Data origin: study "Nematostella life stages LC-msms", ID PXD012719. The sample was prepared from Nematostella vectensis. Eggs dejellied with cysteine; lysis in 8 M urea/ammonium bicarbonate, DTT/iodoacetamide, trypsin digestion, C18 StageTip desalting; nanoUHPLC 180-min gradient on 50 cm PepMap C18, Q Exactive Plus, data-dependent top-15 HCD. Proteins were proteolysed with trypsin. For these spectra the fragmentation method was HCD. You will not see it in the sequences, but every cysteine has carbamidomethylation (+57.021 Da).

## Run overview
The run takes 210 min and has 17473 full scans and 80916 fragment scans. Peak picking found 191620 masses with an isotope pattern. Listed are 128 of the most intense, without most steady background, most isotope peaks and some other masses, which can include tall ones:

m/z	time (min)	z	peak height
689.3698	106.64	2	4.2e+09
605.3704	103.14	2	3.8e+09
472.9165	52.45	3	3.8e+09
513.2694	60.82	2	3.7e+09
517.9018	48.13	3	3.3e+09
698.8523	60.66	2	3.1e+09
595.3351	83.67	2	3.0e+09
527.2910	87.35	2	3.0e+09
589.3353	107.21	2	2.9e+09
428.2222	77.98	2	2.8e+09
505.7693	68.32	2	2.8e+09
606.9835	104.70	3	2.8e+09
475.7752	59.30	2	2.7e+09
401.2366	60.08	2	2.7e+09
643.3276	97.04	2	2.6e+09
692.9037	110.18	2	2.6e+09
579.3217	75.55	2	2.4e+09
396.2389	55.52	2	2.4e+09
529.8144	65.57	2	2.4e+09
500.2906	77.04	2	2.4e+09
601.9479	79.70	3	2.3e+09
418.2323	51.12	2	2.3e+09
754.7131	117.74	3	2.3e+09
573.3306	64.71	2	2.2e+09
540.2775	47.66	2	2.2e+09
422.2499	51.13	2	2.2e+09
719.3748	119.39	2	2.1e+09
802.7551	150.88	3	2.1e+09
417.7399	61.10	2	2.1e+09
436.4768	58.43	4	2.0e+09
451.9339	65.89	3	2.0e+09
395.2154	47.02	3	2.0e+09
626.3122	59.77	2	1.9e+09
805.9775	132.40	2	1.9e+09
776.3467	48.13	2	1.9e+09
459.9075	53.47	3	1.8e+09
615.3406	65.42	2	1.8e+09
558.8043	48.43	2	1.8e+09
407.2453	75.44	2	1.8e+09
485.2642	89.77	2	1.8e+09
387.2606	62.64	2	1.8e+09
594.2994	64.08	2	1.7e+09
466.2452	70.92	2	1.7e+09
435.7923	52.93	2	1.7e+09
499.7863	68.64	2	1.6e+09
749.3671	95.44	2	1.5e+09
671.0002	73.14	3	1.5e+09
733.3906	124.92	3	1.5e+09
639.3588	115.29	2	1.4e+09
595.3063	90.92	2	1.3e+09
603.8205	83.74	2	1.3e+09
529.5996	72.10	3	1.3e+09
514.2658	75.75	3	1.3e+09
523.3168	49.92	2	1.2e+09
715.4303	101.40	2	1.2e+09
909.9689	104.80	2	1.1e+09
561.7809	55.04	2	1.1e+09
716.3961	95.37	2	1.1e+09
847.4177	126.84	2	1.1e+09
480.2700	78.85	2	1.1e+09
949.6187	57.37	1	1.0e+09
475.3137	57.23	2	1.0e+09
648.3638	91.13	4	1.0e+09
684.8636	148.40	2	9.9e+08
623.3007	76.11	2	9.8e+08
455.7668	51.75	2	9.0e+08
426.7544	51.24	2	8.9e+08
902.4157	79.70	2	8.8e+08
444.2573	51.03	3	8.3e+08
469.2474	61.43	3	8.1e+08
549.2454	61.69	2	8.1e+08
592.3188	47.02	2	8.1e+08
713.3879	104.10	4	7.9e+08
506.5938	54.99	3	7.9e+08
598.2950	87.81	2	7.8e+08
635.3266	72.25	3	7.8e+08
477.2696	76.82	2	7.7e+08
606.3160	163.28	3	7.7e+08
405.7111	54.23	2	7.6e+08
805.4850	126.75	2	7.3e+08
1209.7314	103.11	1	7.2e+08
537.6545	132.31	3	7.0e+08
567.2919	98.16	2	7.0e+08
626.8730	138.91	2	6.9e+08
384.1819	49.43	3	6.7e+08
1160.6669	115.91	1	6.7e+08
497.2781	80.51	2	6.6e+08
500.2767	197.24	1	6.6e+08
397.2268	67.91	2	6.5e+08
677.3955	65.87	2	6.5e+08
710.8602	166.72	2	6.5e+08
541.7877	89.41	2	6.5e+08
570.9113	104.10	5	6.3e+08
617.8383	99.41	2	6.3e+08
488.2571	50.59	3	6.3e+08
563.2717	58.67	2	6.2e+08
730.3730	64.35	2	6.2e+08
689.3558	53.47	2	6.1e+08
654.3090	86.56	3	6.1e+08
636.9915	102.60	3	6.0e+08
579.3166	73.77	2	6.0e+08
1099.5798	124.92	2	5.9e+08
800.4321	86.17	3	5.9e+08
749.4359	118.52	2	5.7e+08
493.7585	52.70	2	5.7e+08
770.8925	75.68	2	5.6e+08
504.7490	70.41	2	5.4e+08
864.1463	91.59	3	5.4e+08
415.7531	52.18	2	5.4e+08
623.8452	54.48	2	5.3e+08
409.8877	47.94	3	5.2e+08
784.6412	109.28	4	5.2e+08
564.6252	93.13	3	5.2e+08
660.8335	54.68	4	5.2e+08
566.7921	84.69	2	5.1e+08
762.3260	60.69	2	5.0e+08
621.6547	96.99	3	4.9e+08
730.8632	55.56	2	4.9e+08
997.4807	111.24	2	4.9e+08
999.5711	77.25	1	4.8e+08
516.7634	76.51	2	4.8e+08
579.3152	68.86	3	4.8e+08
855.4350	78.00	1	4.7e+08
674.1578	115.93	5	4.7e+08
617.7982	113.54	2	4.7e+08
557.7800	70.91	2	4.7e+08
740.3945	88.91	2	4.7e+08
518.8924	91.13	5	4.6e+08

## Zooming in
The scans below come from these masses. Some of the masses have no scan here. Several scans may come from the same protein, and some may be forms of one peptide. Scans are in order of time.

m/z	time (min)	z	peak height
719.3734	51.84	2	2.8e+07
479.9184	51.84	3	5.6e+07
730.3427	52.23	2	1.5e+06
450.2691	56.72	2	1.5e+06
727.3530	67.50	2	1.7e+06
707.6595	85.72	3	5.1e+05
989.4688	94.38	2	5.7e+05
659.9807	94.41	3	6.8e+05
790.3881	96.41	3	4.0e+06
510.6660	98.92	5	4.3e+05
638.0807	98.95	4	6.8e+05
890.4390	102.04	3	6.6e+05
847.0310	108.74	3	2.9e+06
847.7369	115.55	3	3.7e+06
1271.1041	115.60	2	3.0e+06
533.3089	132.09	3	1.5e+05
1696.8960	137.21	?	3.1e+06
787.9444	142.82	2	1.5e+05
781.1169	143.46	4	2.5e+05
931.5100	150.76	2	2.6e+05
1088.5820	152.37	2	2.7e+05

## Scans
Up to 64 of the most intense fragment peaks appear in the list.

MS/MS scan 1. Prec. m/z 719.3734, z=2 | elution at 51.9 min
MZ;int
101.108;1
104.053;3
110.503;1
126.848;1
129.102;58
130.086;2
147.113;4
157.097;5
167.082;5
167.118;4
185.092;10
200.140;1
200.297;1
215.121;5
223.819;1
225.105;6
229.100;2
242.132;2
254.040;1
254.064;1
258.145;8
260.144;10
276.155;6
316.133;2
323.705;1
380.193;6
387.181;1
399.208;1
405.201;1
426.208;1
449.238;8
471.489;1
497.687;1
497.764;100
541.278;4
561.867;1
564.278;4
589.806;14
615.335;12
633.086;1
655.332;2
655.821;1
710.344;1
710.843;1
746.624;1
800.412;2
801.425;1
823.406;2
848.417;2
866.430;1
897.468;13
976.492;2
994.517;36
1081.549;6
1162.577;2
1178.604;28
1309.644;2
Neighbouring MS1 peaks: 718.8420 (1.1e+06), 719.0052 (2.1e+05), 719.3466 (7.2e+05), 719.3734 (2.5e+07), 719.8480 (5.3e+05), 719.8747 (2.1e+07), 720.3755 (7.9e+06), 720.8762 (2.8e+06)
Rank 1: KMPSPPGQPLEEK
Probability correct: 0.99
Alternative assignments: none
Peaks accounted for: 101.108 (a1), 104.053 (imm. M), 129.102 (y1-H2O), 130.086 (y1-NH3), 147.113 (y1), 157.097 (internal-PS-CO), 167.082 (internal-PS-H2O), 185.092 (internal-PS), 229.100 (internal-MP), 242.132 (b2-H2O), 258.145 (y2-H2O), 260.144 (b2), 276.155 (y2), 316.133 (internal-MPS), 380.193 (internal-PPGQ), 405.201 (y3), 449.238 (y8++), 497.764 (y9++), 541.278 (b5), 564.278 (internal-PSPPGQ), 589.806 (y11++), 615.335 (y5), 655.332 (y12++), 800.412 (y7), 823.406 (b8), 897.468 (y8), 994.517 (y9), 1081.549 (y10), 1162.577 (b11), 1178.604 (y11), 1309.644 (y12)

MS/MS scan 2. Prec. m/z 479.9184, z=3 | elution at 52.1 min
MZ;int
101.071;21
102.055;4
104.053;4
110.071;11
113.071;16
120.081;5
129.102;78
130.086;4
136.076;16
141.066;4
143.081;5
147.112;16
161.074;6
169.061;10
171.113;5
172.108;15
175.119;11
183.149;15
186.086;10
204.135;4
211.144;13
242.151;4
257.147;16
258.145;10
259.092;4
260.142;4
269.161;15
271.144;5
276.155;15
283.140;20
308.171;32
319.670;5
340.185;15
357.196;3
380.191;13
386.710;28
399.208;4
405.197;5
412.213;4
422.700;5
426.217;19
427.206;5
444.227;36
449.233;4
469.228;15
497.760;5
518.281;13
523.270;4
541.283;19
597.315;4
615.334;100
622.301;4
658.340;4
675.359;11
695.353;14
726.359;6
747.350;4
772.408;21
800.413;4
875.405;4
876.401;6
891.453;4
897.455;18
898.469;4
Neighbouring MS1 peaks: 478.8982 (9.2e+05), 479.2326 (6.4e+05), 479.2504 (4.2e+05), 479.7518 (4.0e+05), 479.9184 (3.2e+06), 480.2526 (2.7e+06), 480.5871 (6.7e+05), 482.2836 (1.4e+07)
Same neutral mass as scan 1, in a different charge state and at about the same time. Recurring here: scan 1's b5, y1, y2, y3, y5, y7, y8++ and y9++.
Rank 1: KMPSPPGQPLEEK
Probability correct: 0.99
Alternative assignments: none
Peaks accounted for: 101.071 (imm. Q), 102.055 (imm. E), 104.053 (imm. M), 129.102 (y1-H2O), 130.086 (y1-NH3), 147.112 (y1), 183.149 (internal-PL-CO), 186.086 (internal-GQ), 211.144 (internal-PL), 258.145 (y2-H2O), 259.092 (internal-EE), 260.142 (b2), 271.144 (b5++), 276.155 (y2), 283.140 (internal-PGQ), 308.171 (y5++), 319.670 (b6++), 340.185 (internal-PLE), 357.196 (b3), 380.191 (internal-PPGQ), 405.197 (y3), 412.213 (b8++), 426.217 (b4-H2O), 444.227 (b4), 449.233 (y8++), 469.228 (internal-PLEE), 497.760 (y9++), 518.281 (y4), 523.270 (b5-H2O), 541.283 (b5), 615.334 (y5), 695.353 (b7), 726.359 (y6-NH3), 800.413 (y7)

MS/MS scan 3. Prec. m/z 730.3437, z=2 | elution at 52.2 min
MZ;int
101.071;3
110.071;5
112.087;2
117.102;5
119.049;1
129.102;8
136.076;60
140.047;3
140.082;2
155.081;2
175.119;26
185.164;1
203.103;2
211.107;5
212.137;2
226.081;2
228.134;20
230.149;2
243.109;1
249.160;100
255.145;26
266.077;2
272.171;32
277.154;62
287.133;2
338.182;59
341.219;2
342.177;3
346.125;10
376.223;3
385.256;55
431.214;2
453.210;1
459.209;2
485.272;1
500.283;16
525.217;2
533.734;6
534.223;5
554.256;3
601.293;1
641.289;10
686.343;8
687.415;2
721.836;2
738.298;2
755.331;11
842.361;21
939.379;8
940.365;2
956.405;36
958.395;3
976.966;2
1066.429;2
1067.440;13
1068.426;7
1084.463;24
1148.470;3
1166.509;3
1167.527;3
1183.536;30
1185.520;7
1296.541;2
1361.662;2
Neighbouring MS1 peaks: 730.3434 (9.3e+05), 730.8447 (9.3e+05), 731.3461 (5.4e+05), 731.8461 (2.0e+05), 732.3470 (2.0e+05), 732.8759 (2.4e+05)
Rank 1: YIVQNSNSTDYR
Probability correct: 0.99
Alternative assignments: none
Peaks accounted for: 101.071 (imm. Q), 112.087 (imm. R-NH3), 136.076 (imm. Y), 175.119 (y1), 228.134 (internal-VQ), 243.109 (internal-QN), 249.160 (a2), 277.154 (b2), 338.182 (y2), 341.219 (internal-IVQ), 342.177 (internal-VQN), 376.223 (b3), 453.210 (y3), 533.734 (y9-H2O++), 534.223 (y9-NH3++), 554.256 (y4), 601.293 (b5-NH3), 641.289 (y5), 721.836 (precursor-NH3++), 738.298 (y6-NH3), 755.331 (y6), 842.361 (y7), 939.379 (y8-NH3), 956.405 (y8), 1067.440 (y9-NH3), 1084.463 (y9), 1166.509 (y10-NH3), 1183.536 (y10)

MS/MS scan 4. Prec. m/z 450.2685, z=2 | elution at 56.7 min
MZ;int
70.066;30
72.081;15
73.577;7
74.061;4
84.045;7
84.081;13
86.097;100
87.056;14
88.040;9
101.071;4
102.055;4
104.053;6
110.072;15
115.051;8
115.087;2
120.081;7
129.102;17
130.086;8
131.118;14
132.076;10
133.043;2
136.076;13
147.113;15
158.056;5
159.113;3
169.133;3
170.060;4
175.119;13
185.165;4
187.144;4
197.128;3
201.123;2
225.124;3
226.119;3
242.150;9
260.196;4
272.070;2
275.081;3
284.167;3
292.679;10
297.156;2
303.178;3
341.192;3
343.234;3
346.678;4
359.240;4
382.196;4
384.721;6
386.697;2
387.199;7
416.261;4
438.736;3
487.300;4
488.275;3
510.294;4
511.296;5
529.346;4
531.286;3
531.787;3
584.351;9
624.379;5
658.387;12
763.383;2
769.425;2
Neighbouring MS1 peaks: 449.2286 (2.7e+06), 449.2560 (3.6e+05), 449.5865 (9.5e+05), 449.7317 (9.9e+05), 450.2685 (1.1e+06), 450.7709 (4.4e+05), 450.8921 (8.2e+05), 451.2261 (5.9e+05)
Rank 1: LQELLQR
Probability correct: 0.98
Alternative assignments: none
Peaks accounted for: 84.045 (imm. E-H2O), 86.097 (imm. L/I), 101.071 (imm. Q), 102.055 (imm. E), 175.119 (y1), 225.124 (b2-NH3), 242.150 (b2), 303.178 (y2), 384.721 (y6-H2O++), 416.261 (y3), 529.346 (y4), 658.387 (y5), 769.425 (y6-NH3)

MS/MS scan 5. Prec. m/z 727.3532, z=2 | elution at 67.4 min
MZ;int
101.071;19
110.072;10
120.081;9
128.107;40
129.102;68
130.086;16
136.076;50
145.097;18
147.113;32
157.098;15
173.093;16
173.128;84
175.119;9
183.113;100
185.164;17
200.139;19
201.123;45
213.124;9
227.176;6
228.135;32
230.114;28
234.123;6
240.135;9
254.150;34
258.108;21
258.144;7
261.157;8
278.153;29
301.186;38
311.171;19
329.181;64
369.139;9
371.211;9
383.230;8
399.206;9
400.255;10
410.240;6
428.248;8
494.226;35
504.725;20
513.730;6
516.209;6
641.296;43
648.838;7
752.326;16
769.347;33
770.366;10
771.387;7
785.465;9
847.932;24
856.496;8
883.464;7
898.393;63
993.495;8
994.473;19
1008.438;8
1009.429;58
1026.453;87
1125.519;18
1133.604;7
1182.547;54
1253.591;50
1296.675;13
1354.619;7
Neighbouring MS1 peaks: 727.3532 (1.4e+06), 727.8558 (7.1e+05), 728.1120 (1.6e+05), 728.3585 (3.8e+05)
Rank 1: VTAGVQEQFSEMK
Probability correct: 0.99
Alternative assignments: none
Peaks accounted for: 101.071 (imm. Q), 120.081 (imm. F), 129.102 (y1-H2O), 130.086 (y1-NH3), 145.097 (internal-TA-CO), 147.113 (y1), 157.098 (internal-GV), 173.093 (internal-TA), 173.128 (a2), 183.113 (b2-H2O), 200.139 (internal-VQ-CO), 201.123 (b2), 228.135 (internal-VQ), 230.114 (internal-TAG), 254.150 (b3-H2O), 258.108 (internal-QE), 278.153 (y2), 301.186 (a4), 311.171 (b4-H2O), 329.181 (b4), 400.255 (a5), 410.240 (b5-H2O), 428.248 (b5), 494.226 (y4), 504.725 (y8-H2O++), 513.730 (y8++), 641.296 (y5), 752.326 (y6-NH3), 769.347 (y6), 898.393 (y7), 1008.438 (y8-H2O), 1009.429 (y8-NH3), 1026.453 (y8), 1125.519 (y9), 1182.547 (y10), 1253.591 (y11), 1354.619 (y12)

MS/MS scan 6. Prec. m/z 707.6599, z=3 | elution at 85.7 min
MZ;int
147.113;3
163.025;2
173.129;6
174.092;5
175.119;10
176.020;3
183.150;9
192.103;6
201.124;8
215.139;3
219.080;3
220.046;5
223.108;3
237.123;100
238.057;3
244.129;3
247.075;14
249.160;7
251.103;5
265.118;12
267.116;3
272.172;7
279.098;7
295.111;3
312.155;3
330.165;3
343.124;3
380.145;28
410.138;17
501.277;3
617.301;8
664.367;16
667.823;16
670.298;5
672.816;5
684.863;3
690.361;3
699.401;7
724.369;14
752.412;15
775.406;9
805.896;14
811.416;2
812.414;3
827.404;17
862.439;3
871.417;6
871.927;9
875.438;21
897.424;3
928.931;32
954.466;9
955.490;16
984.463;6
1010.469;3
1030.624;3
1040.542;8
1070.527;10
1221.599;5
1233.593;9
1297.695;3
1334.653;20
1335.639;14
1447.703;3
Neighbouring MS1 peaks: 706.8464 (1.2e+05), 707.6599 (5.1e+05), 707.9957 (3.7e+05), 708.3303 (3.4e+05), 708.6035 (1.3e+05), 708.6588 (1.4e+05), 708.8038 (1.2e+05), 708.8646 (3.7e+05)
Rank 1: TYDMYITYDKYYQTPR
Probability correct: 0.99
Alternative assignments: none
Peaks accounted for: 175.119 (y1), 215.139 (internal-IT), 219.080 (internal-DM-CO), 237.123 (a2), 244.129 (internal-DK), 247.075 (internal-DM), 251.103 (internal-YD-CO), 265.118 (b2), 267.116 (internal-MY-CO), 272.172 (y2), 279.098 (internal-YD), 295.111 (internal-MY), 380.145 (b3), 410.138 (internal-YDM), 501.277 (y4), 617.301 (y9++), 667.823 (y10++), 724.369 (y11++), 805.896 (y12++), 827.404 (y6), 871.417 (y13++), 928.931 (y14++), 1010.469 (y15++), 1070.527 (y8), 1233.593 (y9)

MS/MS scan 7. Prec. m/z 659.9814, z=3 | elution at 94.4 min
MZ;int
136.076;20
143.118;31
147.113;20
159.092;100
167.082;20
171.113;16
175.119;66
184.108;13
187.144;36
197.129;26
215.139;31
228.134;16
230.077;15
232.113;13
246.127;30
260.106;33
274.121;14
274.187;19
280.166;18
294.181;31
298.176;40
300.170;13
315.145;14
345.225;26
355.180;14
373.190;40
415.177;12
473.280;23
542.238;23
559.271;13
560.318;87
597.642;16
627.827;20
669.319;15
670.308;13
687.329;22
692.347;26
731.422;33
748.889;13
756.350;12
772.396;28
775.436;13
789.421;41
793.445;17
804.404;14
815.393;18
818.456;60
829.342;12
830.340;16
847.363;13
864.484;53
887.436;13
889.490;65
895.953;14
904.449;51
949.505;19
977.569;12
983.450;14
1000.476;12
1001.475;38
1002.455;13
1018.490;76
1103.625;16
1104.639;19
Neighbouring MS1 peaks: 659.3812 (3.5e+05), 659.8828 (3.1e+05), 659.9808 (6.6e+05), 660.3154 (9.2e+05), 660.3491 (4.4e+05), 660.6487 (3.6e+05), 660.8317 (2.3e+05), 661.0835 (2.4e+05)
Rank 1: QMLWQCINDQTSQAVR
Probability correct: 0.99
Alternative assignments: none
Peaks accounted for: 143.118 (internal-AV-CO), 159.092 (imm. W), 171.113 (internal-AV), 175.119 (y1), 228.134 (internal-IN), 230.077 (internal-ND), 232.113 (a2), 246.127 (internal-CI-CO), 260.106 (b2), 274.121 (internal-CI), 274.187 (y2), 300.170 (internal-LW), 315.145 (internal-WQ), 345.225 (y3), 355.180 (b3-H2O), 373.190 (b3), 473.280 (y4), 542.238 (b4-NH3), 559.271 (b4), 560.318 (y5), 669.319 (b5-H2O), 670.308 (b5-NH3), 687.329 (b5), 772.396 (y7-NH3), 789.421 (y7), 829.342 (b6-H2O), 830.340 (b6-NH3), 847.363 (b6), 904.449 (y8), 1000.476 (y9-H2O), 1018.490 (y9)

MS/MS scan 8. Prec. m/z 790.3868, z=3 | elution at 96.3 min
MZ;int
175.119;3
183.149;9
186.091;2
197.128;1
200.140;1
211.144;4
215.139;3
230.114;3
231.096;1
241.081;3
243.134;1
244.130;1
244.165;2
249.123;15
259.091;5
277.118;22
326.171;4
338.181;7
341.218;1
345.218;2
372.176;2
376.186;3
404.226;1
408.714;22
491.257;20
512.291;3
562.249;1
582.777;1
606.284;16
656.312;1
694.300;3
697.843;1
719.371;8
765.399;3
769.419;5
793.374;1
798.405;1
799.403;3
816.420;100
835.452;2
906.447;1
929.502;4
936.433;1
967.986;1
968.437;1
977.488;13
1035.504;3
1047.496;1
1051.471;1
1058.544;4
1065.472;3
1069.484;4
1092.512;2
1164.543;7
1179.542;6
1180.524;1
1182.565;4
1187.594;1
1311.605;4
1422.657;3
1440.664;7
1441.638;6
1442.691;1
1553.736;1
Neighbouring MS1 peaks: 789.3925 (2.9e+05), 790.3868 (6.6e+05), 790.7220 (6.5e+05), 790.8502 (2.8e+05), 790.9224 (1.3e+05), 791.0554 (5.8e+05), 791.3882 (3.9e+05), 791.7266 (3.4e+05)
Rank 1: FEVGEDKYTIEEIPLDSGATR
Probability correct: 0.99
Alternative assignments: none
Peaks accounted for: 175.119 (y1), 183.149 (internal-IP-CO), 197.128 (internal-TI-H2O), 211.144 (internal-IP), 215.139 (internal-TI), 230.114 (internal-GAT), 231.096 (internal-EE-CO), 241.081 (internal-EE-H2O), 243.134 (internal-IE), 244.130 (internal-DK), 249.123 (a2), 259.091 (internal-EE), 277.118 (b2), 326.171 (internal-PLD), 372.176 (internal-IEE), 376.186 (b3), 404.226 (y4), 408.714 (y8++), 491.257 (y5), 562.249 (b5), 582.777 (b10-H2O++), 606.284 (y6), 656.312 (b11++), 719.371 (y7), 798.405 (y8-H2O), 799.403 (y8-NH3), 816.420 (y8), 929.502 (y9), 968.437 (b8), 1047.496 (b19++), 1051.471 (b9-H2O), 1058.544 (y10), 1069.484 (b9), 1182.565 (b10), 1187.594 (y11), 1311.605 (b11), 1440.664 (b12), 1553.736 (b13)

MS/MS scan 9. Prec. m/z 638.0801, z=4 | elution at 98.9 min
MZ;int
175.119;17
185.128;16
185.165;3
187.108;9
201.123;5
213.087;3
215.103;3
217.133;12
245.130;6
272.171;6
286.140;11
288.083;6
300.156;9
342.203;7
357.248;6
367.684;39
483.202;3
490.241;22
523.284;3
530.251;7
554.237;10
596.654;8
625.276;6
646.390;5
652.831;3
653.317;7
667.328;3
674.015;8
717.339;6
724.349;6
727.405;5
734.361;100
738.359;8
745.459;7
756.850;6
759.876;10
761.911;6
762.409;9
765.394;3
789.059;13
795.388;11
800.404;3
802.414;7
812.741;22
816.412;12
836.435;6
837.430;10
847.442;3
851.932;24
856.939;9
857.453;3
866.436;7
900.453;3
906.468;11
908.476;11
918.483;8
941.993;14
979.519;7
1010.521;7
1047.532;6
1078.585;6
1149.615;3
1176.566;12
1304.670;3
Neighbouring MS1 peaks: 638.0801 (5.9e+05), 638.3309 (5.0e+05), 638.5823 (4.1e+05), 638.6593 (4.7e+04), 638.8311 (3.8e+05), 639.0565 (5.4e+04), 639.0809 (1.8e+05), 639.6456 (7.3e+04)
Rank 1: IADVMHAVLGTHKEEAIPFWER
Probability correct: 0.99
Alternative assignments: none
Peaks accounted for: 175.119 (y1), 185.128 (b2), 187.108 (internal-DV-CO), 215.103 (internal-DV), 217.133 (internal-PF-CO), 245.130 (internal-PF), 286.140 (internal-ADV), 300.156 (b3), 367.684 (y5++), 483.202 (internal-DVMH), 490.241 (y3), 652.831 (y10++), 667.328 (b6), 674.015 (y17+++), 717.339 (y5-NH3), 734.361 (y5), 738.359 (b7), 789.059 (y20+++), 800.404 (y13++), 812.741 (y21+++), 816.412 (b15++), 837.430 (b8), 847.442 (y6), 851.932 (b16++), 856.939 (y14++), 906.468 (y15++), 908.476 (b17++), 918.483 (y7), 941.993 (y16++), 1010.521 (y17++), 1047.532 (y8), 1176.566 (y9), 1304.670 (y10)

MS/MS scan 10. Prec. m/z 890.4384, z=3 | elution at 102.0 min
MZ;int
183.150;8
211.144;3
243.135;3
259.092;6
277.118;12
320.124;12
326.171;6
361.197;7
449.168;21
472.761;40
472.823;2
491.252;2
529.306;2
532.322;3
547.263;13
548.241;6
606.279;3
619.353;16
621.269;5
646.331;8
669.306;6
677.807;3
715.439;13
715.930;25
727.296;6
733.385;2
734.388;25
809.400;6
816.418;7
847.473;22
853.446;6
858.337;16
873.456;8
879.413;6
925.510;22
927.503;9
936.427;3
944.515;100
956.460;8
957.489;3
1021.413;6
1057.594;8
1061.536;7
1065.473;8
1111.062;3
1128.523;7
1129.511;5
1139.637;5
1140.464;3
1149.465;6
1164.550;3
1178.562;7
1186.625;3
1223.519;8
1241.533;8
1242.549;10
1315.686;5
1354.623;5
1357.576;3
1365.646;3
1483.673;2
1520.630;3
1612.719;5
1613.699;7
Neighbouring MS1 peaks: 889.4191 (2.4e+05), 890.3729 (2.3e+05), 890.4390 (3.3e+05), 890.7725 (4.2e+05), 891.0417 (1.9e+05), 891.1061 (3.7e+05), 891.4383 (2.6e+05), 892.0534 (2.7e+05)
Rank 1: (carb)-EFEVGEDKYTIEEIPLDSGATRK
Probability correct: 0.90
Alternative assignments: none
Peaks accounted for: 183.150 (internal-IP-CO), 211.144 (internal-IP), 243.135 (internal-IE), 259.092 (internal-EE), 277.118 (internal-FE), 320.124 (b2), 326.171 (internal-PLD), 449.168 (b3), 472.761 (y9++), 529.306 (y10++), 532.322 (y5), 548.241 (b4), 619.353 (y6), 621.269 (b10++), 669.306 (b11-NH3++), 677.807 (b11++), 734.388 (y7), 847.473 (y8), 927.503 (y9-NH3), 944.515 (y9), 1057.594 (y10), 1061.536 (y19++), 1111.062 (y20++), 1140.464 (b9), 1186.625 (y11), 1223.519 (b10-H2O), 1241.533 (b10), 1315.686 (y12), 1354.623 (b11), 1483.673 (b12), 1612.719 (b13)

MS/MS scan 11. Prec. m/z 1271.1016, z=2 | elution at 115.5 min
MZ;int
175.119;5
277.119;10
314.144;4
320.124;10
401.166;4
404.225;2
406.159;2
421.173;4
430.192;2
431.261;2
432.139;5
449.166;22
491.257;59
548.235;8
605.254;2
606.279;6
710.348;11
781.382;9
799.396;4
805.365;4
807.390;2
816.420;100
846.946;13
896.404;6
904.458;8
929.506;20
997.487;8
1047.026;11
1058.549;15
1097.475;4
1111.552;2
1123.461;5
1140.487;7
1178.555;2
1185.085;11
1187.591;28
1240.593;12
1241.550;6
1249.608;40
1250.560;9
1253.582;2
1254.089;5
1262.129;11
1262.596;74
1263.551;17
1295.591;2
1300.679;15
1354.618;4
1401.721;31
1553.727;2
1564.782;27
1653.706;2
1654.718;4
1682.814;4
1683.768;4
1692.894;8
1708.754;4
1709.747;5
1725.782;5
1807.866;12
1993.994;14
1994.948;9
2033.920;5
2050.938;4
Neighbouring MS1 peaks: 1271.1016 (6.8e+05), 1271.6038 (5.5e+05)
Compared with scan 10, the neutral mass is about 128.10 Da lighter. Recurring here: that scan's b2, b3, b4, b9, b10 and b11. Moved by the same mass: that scan's y5 to 404.225 (y4 here), y6 to 491.257 (y5 here), y7 to 606.279 (y6 here), y9 to 816.420 (y8 here), y10 to 929.506 (y9 here).
Rank 1: (carb)-EFEVGEDKYTIEEIPLDSGATR
Probability correct: 0.90
Alternative assignments: none
Peaks accounted for: 175.119 (y1), 277.119 (internal-FE), 320.124 (b2), 401.166 (internal-VGED), 404.225 (y4), 421.173 (a3), 430.192 (internal-GEDK), 449.166 (b3), 491.257 (y5), 548.235 (b4), 605.254 (b5), 606.279 (y6), 799.396 (y8-NH3), 816.420 (y8), 846.946 (y15++), 904.458 (y16++), 929.506 (y9), 997.487 (y18++), 1047.026 (y19++), 1058.549 (y10), 1111.552 (y20++), 1123.461 (b9-NH3), 1140.487 (b9), 1185.085 (y21++), 1187.591 (y11), 1241.550 (b10), 1262.596 (precursor-NH3++), 1300.679 (y12), 1354.618 (b11), 1401.721 (y13), 1564.782 (y14), 1692.894 (y15), 1708.754 (b14-NH3), 1709.747 (b14-NH3 isotope), 1725.782 (b14), 1993.994 (y18), 2033.920 (b17-NH3), 2050.938 (b17)

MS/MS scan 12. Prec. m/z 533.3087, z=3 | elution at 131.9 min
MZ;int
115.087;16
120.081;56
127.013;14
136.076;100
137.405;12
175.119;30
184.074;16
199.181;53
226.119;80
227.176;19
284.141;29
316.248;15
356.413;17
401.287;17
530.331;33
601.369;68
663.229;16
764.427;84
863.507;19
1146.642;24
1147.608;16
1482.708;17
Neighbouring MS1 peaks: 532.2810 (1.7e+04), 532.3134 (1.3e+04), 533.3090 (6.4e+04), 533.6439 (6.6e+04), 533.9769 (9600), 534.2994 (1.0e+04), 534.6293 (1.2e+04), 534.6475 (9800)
Rank 1: LLPQPWVYAELLR
Probability correct: 0.99
Alternative assignments: none
Peaks accounted for: 136.076 (imm. Y), 175.119 (y1), 199.181 (a2), 226.119 (internal-PQ), 227.176 (b2), 284.141 (internal-PW), 401.287 (y3), 530.331 (y4), 601.369 (y5), 764.427 (y6), 863.507 (y7), 1146.642 (y9)

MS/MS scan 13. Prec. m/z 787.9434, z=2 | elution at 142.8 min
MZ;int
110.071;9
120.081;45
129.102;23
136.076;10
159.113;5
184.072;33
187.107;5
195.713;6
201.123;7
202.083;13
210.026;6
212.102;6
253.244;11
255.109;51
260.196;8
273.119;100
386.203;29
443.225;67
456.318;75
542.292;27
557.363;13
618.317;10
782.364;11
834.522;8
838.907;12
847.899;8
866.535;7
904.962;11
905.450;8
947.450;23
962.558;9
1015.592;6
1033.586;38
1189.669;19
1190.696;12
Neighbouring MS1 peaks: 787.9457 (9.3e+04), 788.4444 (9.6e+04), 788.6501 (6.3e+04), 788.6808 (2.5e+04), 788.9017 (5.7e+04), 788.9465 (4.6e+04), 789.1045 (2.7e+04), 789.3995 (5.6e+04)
Rank 1: (carb)-GTALGVAEYLTPVLK
Probability correct: 0.90
Alternative assignments: none
Peaks accounted for: 129.102 (y1-H2O), 136.076 (imm. Y), 184.072 (b2-H2O), 202.083 (b2), 255.109 (b3-H2O), 260.196 (y2), 273.119 (b3), 386.203 (b4), 443.225 (b5), 456.318 (y4), 542.292 (b6), 557.363 (y5), 905.450 (b9), 962.558 (y8), 1015.592 (y9-H2O), 1033.586 (y9), 1189.669 (y11)

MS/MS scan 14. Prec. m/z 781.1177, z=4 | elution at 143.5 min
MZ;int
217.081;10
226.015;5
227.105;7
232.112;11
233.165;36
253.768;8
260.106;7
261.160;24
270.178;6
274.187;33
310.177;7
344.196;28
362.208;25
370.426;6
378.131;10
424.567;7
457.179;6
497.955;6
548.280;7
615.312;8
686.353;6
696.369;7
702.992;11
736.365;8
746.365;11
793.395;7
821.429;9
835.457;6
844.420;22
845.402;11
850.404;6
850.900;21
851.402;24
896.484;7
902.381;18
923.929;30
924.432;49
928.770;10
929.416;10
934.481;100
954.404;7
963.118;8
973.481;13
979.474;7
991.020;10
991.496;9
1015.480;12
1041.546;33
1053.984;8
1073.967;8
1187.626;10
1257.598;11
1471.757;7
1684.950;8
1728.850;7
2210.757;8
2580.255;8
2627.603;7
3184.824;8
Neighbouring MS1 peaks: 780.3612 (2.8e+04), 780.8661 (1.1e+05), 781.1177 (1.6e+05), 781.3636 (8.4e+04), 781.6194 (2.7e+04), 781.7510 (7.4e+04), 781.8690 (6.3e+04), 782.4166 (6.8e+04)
Rank 1: SEADKQWGLCVFDDVIEHFGTASFAYK as its M+1 isotope
Probability correct: 0.90
Alternative assignments: none
Peaks accounted for: 217.081 (b2), 310.177 (y2), 615.312 (y5), 686.353 (y6), 844.420 (y8), 850.404 (y15++), 850.900 (y15++ isotope), 851.402 (y15++ 2nd isotope), 923.929 (y16++), 924.432 (y16++ isotope), 973.481 (y17++), 991.496 (y9), 1015.480 (b9), 1257.598 (y11)

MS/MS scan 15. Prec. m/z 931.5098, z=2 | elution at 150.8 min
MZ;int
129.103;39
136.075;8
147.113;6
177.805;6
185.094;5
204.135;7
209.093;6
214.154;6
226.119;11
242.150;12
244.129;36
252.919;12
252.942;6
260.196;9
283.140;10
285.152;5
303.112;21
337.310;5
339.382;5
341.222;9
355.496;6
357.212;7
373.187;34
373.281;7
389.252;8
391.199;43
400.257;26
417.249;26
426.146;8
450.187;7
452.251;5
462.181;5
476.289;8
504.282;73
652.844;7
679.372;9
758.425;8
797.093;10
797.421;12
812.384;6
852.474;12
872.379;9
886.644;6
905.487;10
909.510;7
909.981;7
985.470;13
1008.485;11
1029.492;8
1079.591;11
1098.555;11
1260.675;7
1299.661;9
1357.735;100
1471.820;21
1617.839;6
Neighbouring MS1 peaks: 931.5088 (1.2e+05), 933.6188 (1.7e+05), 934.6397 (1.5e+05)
Rank 1: DKFLPDASEIMQLLLK as its M+1 isotope
Probability correct: 0.90
Alternative assignments: none
Peaks accounted for: 129.103 (y1-H2O), 147.113 (y1), 214.154 (internal-QL-CO), 226.119 (b2-H2O), 242.150 (internal-QL), 244.129 (b2), 260.196 (y2), 373.187 (b3-H2O), 373.281 (y3), 389.252 (internal-KFL), 391.199 (b3), 476.289 (a4), 504.282 (b4), 679.372 (y12++), 985.470 (b9-H2O), 1098.555 (b10-H2O), 1260.675 (y11), 1357.735 (y12)

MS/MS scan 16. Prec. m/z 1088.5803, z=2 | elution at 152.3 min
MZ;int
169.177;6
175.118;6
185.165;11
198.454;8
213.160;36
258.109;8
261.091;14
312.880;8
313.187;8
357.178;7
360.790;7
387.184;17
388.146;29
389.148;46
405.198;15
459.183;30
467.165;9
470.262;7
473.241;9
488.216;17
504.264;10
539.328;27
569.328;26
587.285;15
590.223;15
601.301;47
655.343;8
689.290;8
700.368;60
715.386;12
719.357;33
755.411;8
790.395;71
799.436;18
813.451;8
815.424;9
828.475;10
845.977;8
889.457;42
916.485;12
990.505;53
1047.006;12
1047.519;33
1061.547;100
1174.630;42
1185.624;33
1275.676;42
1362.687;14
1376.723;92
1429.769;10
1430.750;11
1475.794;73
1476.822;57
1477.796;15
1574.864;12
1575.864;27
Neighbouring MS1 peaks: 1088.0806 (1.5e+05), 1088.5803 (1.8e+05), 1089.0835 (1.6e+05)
Rank 1: LVMEQVVTTLATVANTVEEK as its M+1 isotope
Probability correct: 0.99
Alternative assignments: none
Peaks accounted for: 185.165 (a2), 213.160 (b2), 258.109 (internal-EQ), 261.091 (internal-ME), 357.178 (internal-EQV), 387.184 (y3-H2O), 389.148 (internal-MEQ), 405.198 (y3), 473.241 (b4), 488.216 (internal-VMEQ), 504.264 (y4), 601.301 (b5), 700.368 (b6), 719.357 (y6), 790.395 (y7), 799.436 (b7), 889.457 (y8), 916.485 (y17++), 990.505 (y9), 1061.547 (y10), 1174.630 (y11), 1275.676 (y12), 1376.723 (y13), 1475.794 (y14), 1574.864 (y15), 1575.864 (y15 isotope)

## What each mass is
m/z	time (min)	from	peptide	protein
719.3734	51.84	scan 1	KMPSPPGQPLEEK	Uncharacterized protein (A7S5T2)
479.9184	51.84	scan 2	KMPSPPGQPLEEK	Uncharacterized protein (A7S5T2)
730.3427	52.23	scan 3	YIVQNSNSTDYR	Importin-5 (A7SKV7)
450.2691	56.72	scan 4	LQELLQR	Importin-5 (A7SKV7)
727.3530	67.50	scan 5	VTAGVQEQFSEMK	Ubiquitin-like-conjugating enzyme ATG3 (A7RTE4)
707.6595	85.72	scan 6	TYDMYITYDKYYQTPR	Ubiquitin-like-conjugating enzyme ATG3 (A7RTE4)
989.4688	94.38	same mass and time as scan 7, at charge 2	QMLWQCINDQTSQAVR	Importin-5 (A7SKV7)
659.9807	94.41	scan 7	QMLWQCINDQTSQAVR	Importin-5 (A7SKV7)
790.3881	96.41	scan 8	FEVGEDKYTIEEIPLDSGATR	Uncharacterized protein (A7S5T2)
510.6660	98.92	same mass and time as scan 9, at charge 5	IADVMHAVLGTHKEEAIPFWER	Importin-5 (A7SKV7)
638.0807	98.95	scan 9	IADVMHAVLGTHKEEAIPFWER	Importin-5 (A7SKV7)
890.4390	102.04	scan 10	(carb)-EFEVGEDKYTIEEIPLDSGATRK	Uncharacterized protein (A7S5T2)
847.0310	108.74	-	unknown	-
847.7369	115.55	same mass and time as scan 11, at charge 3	(carb)-EFEVGEDKYTIEEIPLDSGATR	Uncharacterized protein (A7S5T2)
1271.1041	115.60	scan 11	(carb)-EFEVGEDKYTIEEIPLDSGATR	Uncharacterized protein (A7S5T2)
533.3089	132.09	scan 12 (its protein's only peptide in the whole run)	LLPQPWVYAELLR	Pentatricopeptide repeat-containing protein (A7SHF8) (rests on one peptide)
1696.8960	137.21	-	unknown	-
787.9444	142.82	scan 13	(carb)-GTALGVAEYLTPVLK	Ubiquitin-like-conjugating enzyme ATG3 (A7RTE4)
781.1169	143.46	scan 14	SEADKQWGLCVFDDVIEHFGTASFAYK as its M+1 isotope	Importin-5 (A7SKV7)
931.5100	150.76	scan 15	DKFLPDASEIMQLLLK as its M+1 isotope	Importin-5 (A7SKV7)
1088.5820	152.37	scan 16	LVMEQVVTTLATVANTVEEK as its M+1 isotope	Importin-5 (A7SKV7)

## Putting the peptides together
- Scans 1, 2, 8, 10 and 11: 4 peptides of Uncharacterized protein (NEMVEDRAFT_v1g243058, A7S5T2). These scans cover residues 290-312 and 314-326 of its 329 residues.
- Scans 3, 4, 7, 9, 14, 15 and 16: 7 peptides of Importin-5 (NEMVEDRAFT_v1g235624, A7SKV7). These scans cover residues 158-173, 481-487, 491-510, 524-535, 555-570, 831-852 and 866-892 of its 1088 residues.
- Scans 5, 6 and 13: 3 peptides of Ubiquitin-like-conjugating enzyme ATG3 (NEMVEDRAFT_v1g92892, A7RTE4). These scans cover residues 10-24, 120-132 and 214-229 of its 328 residues.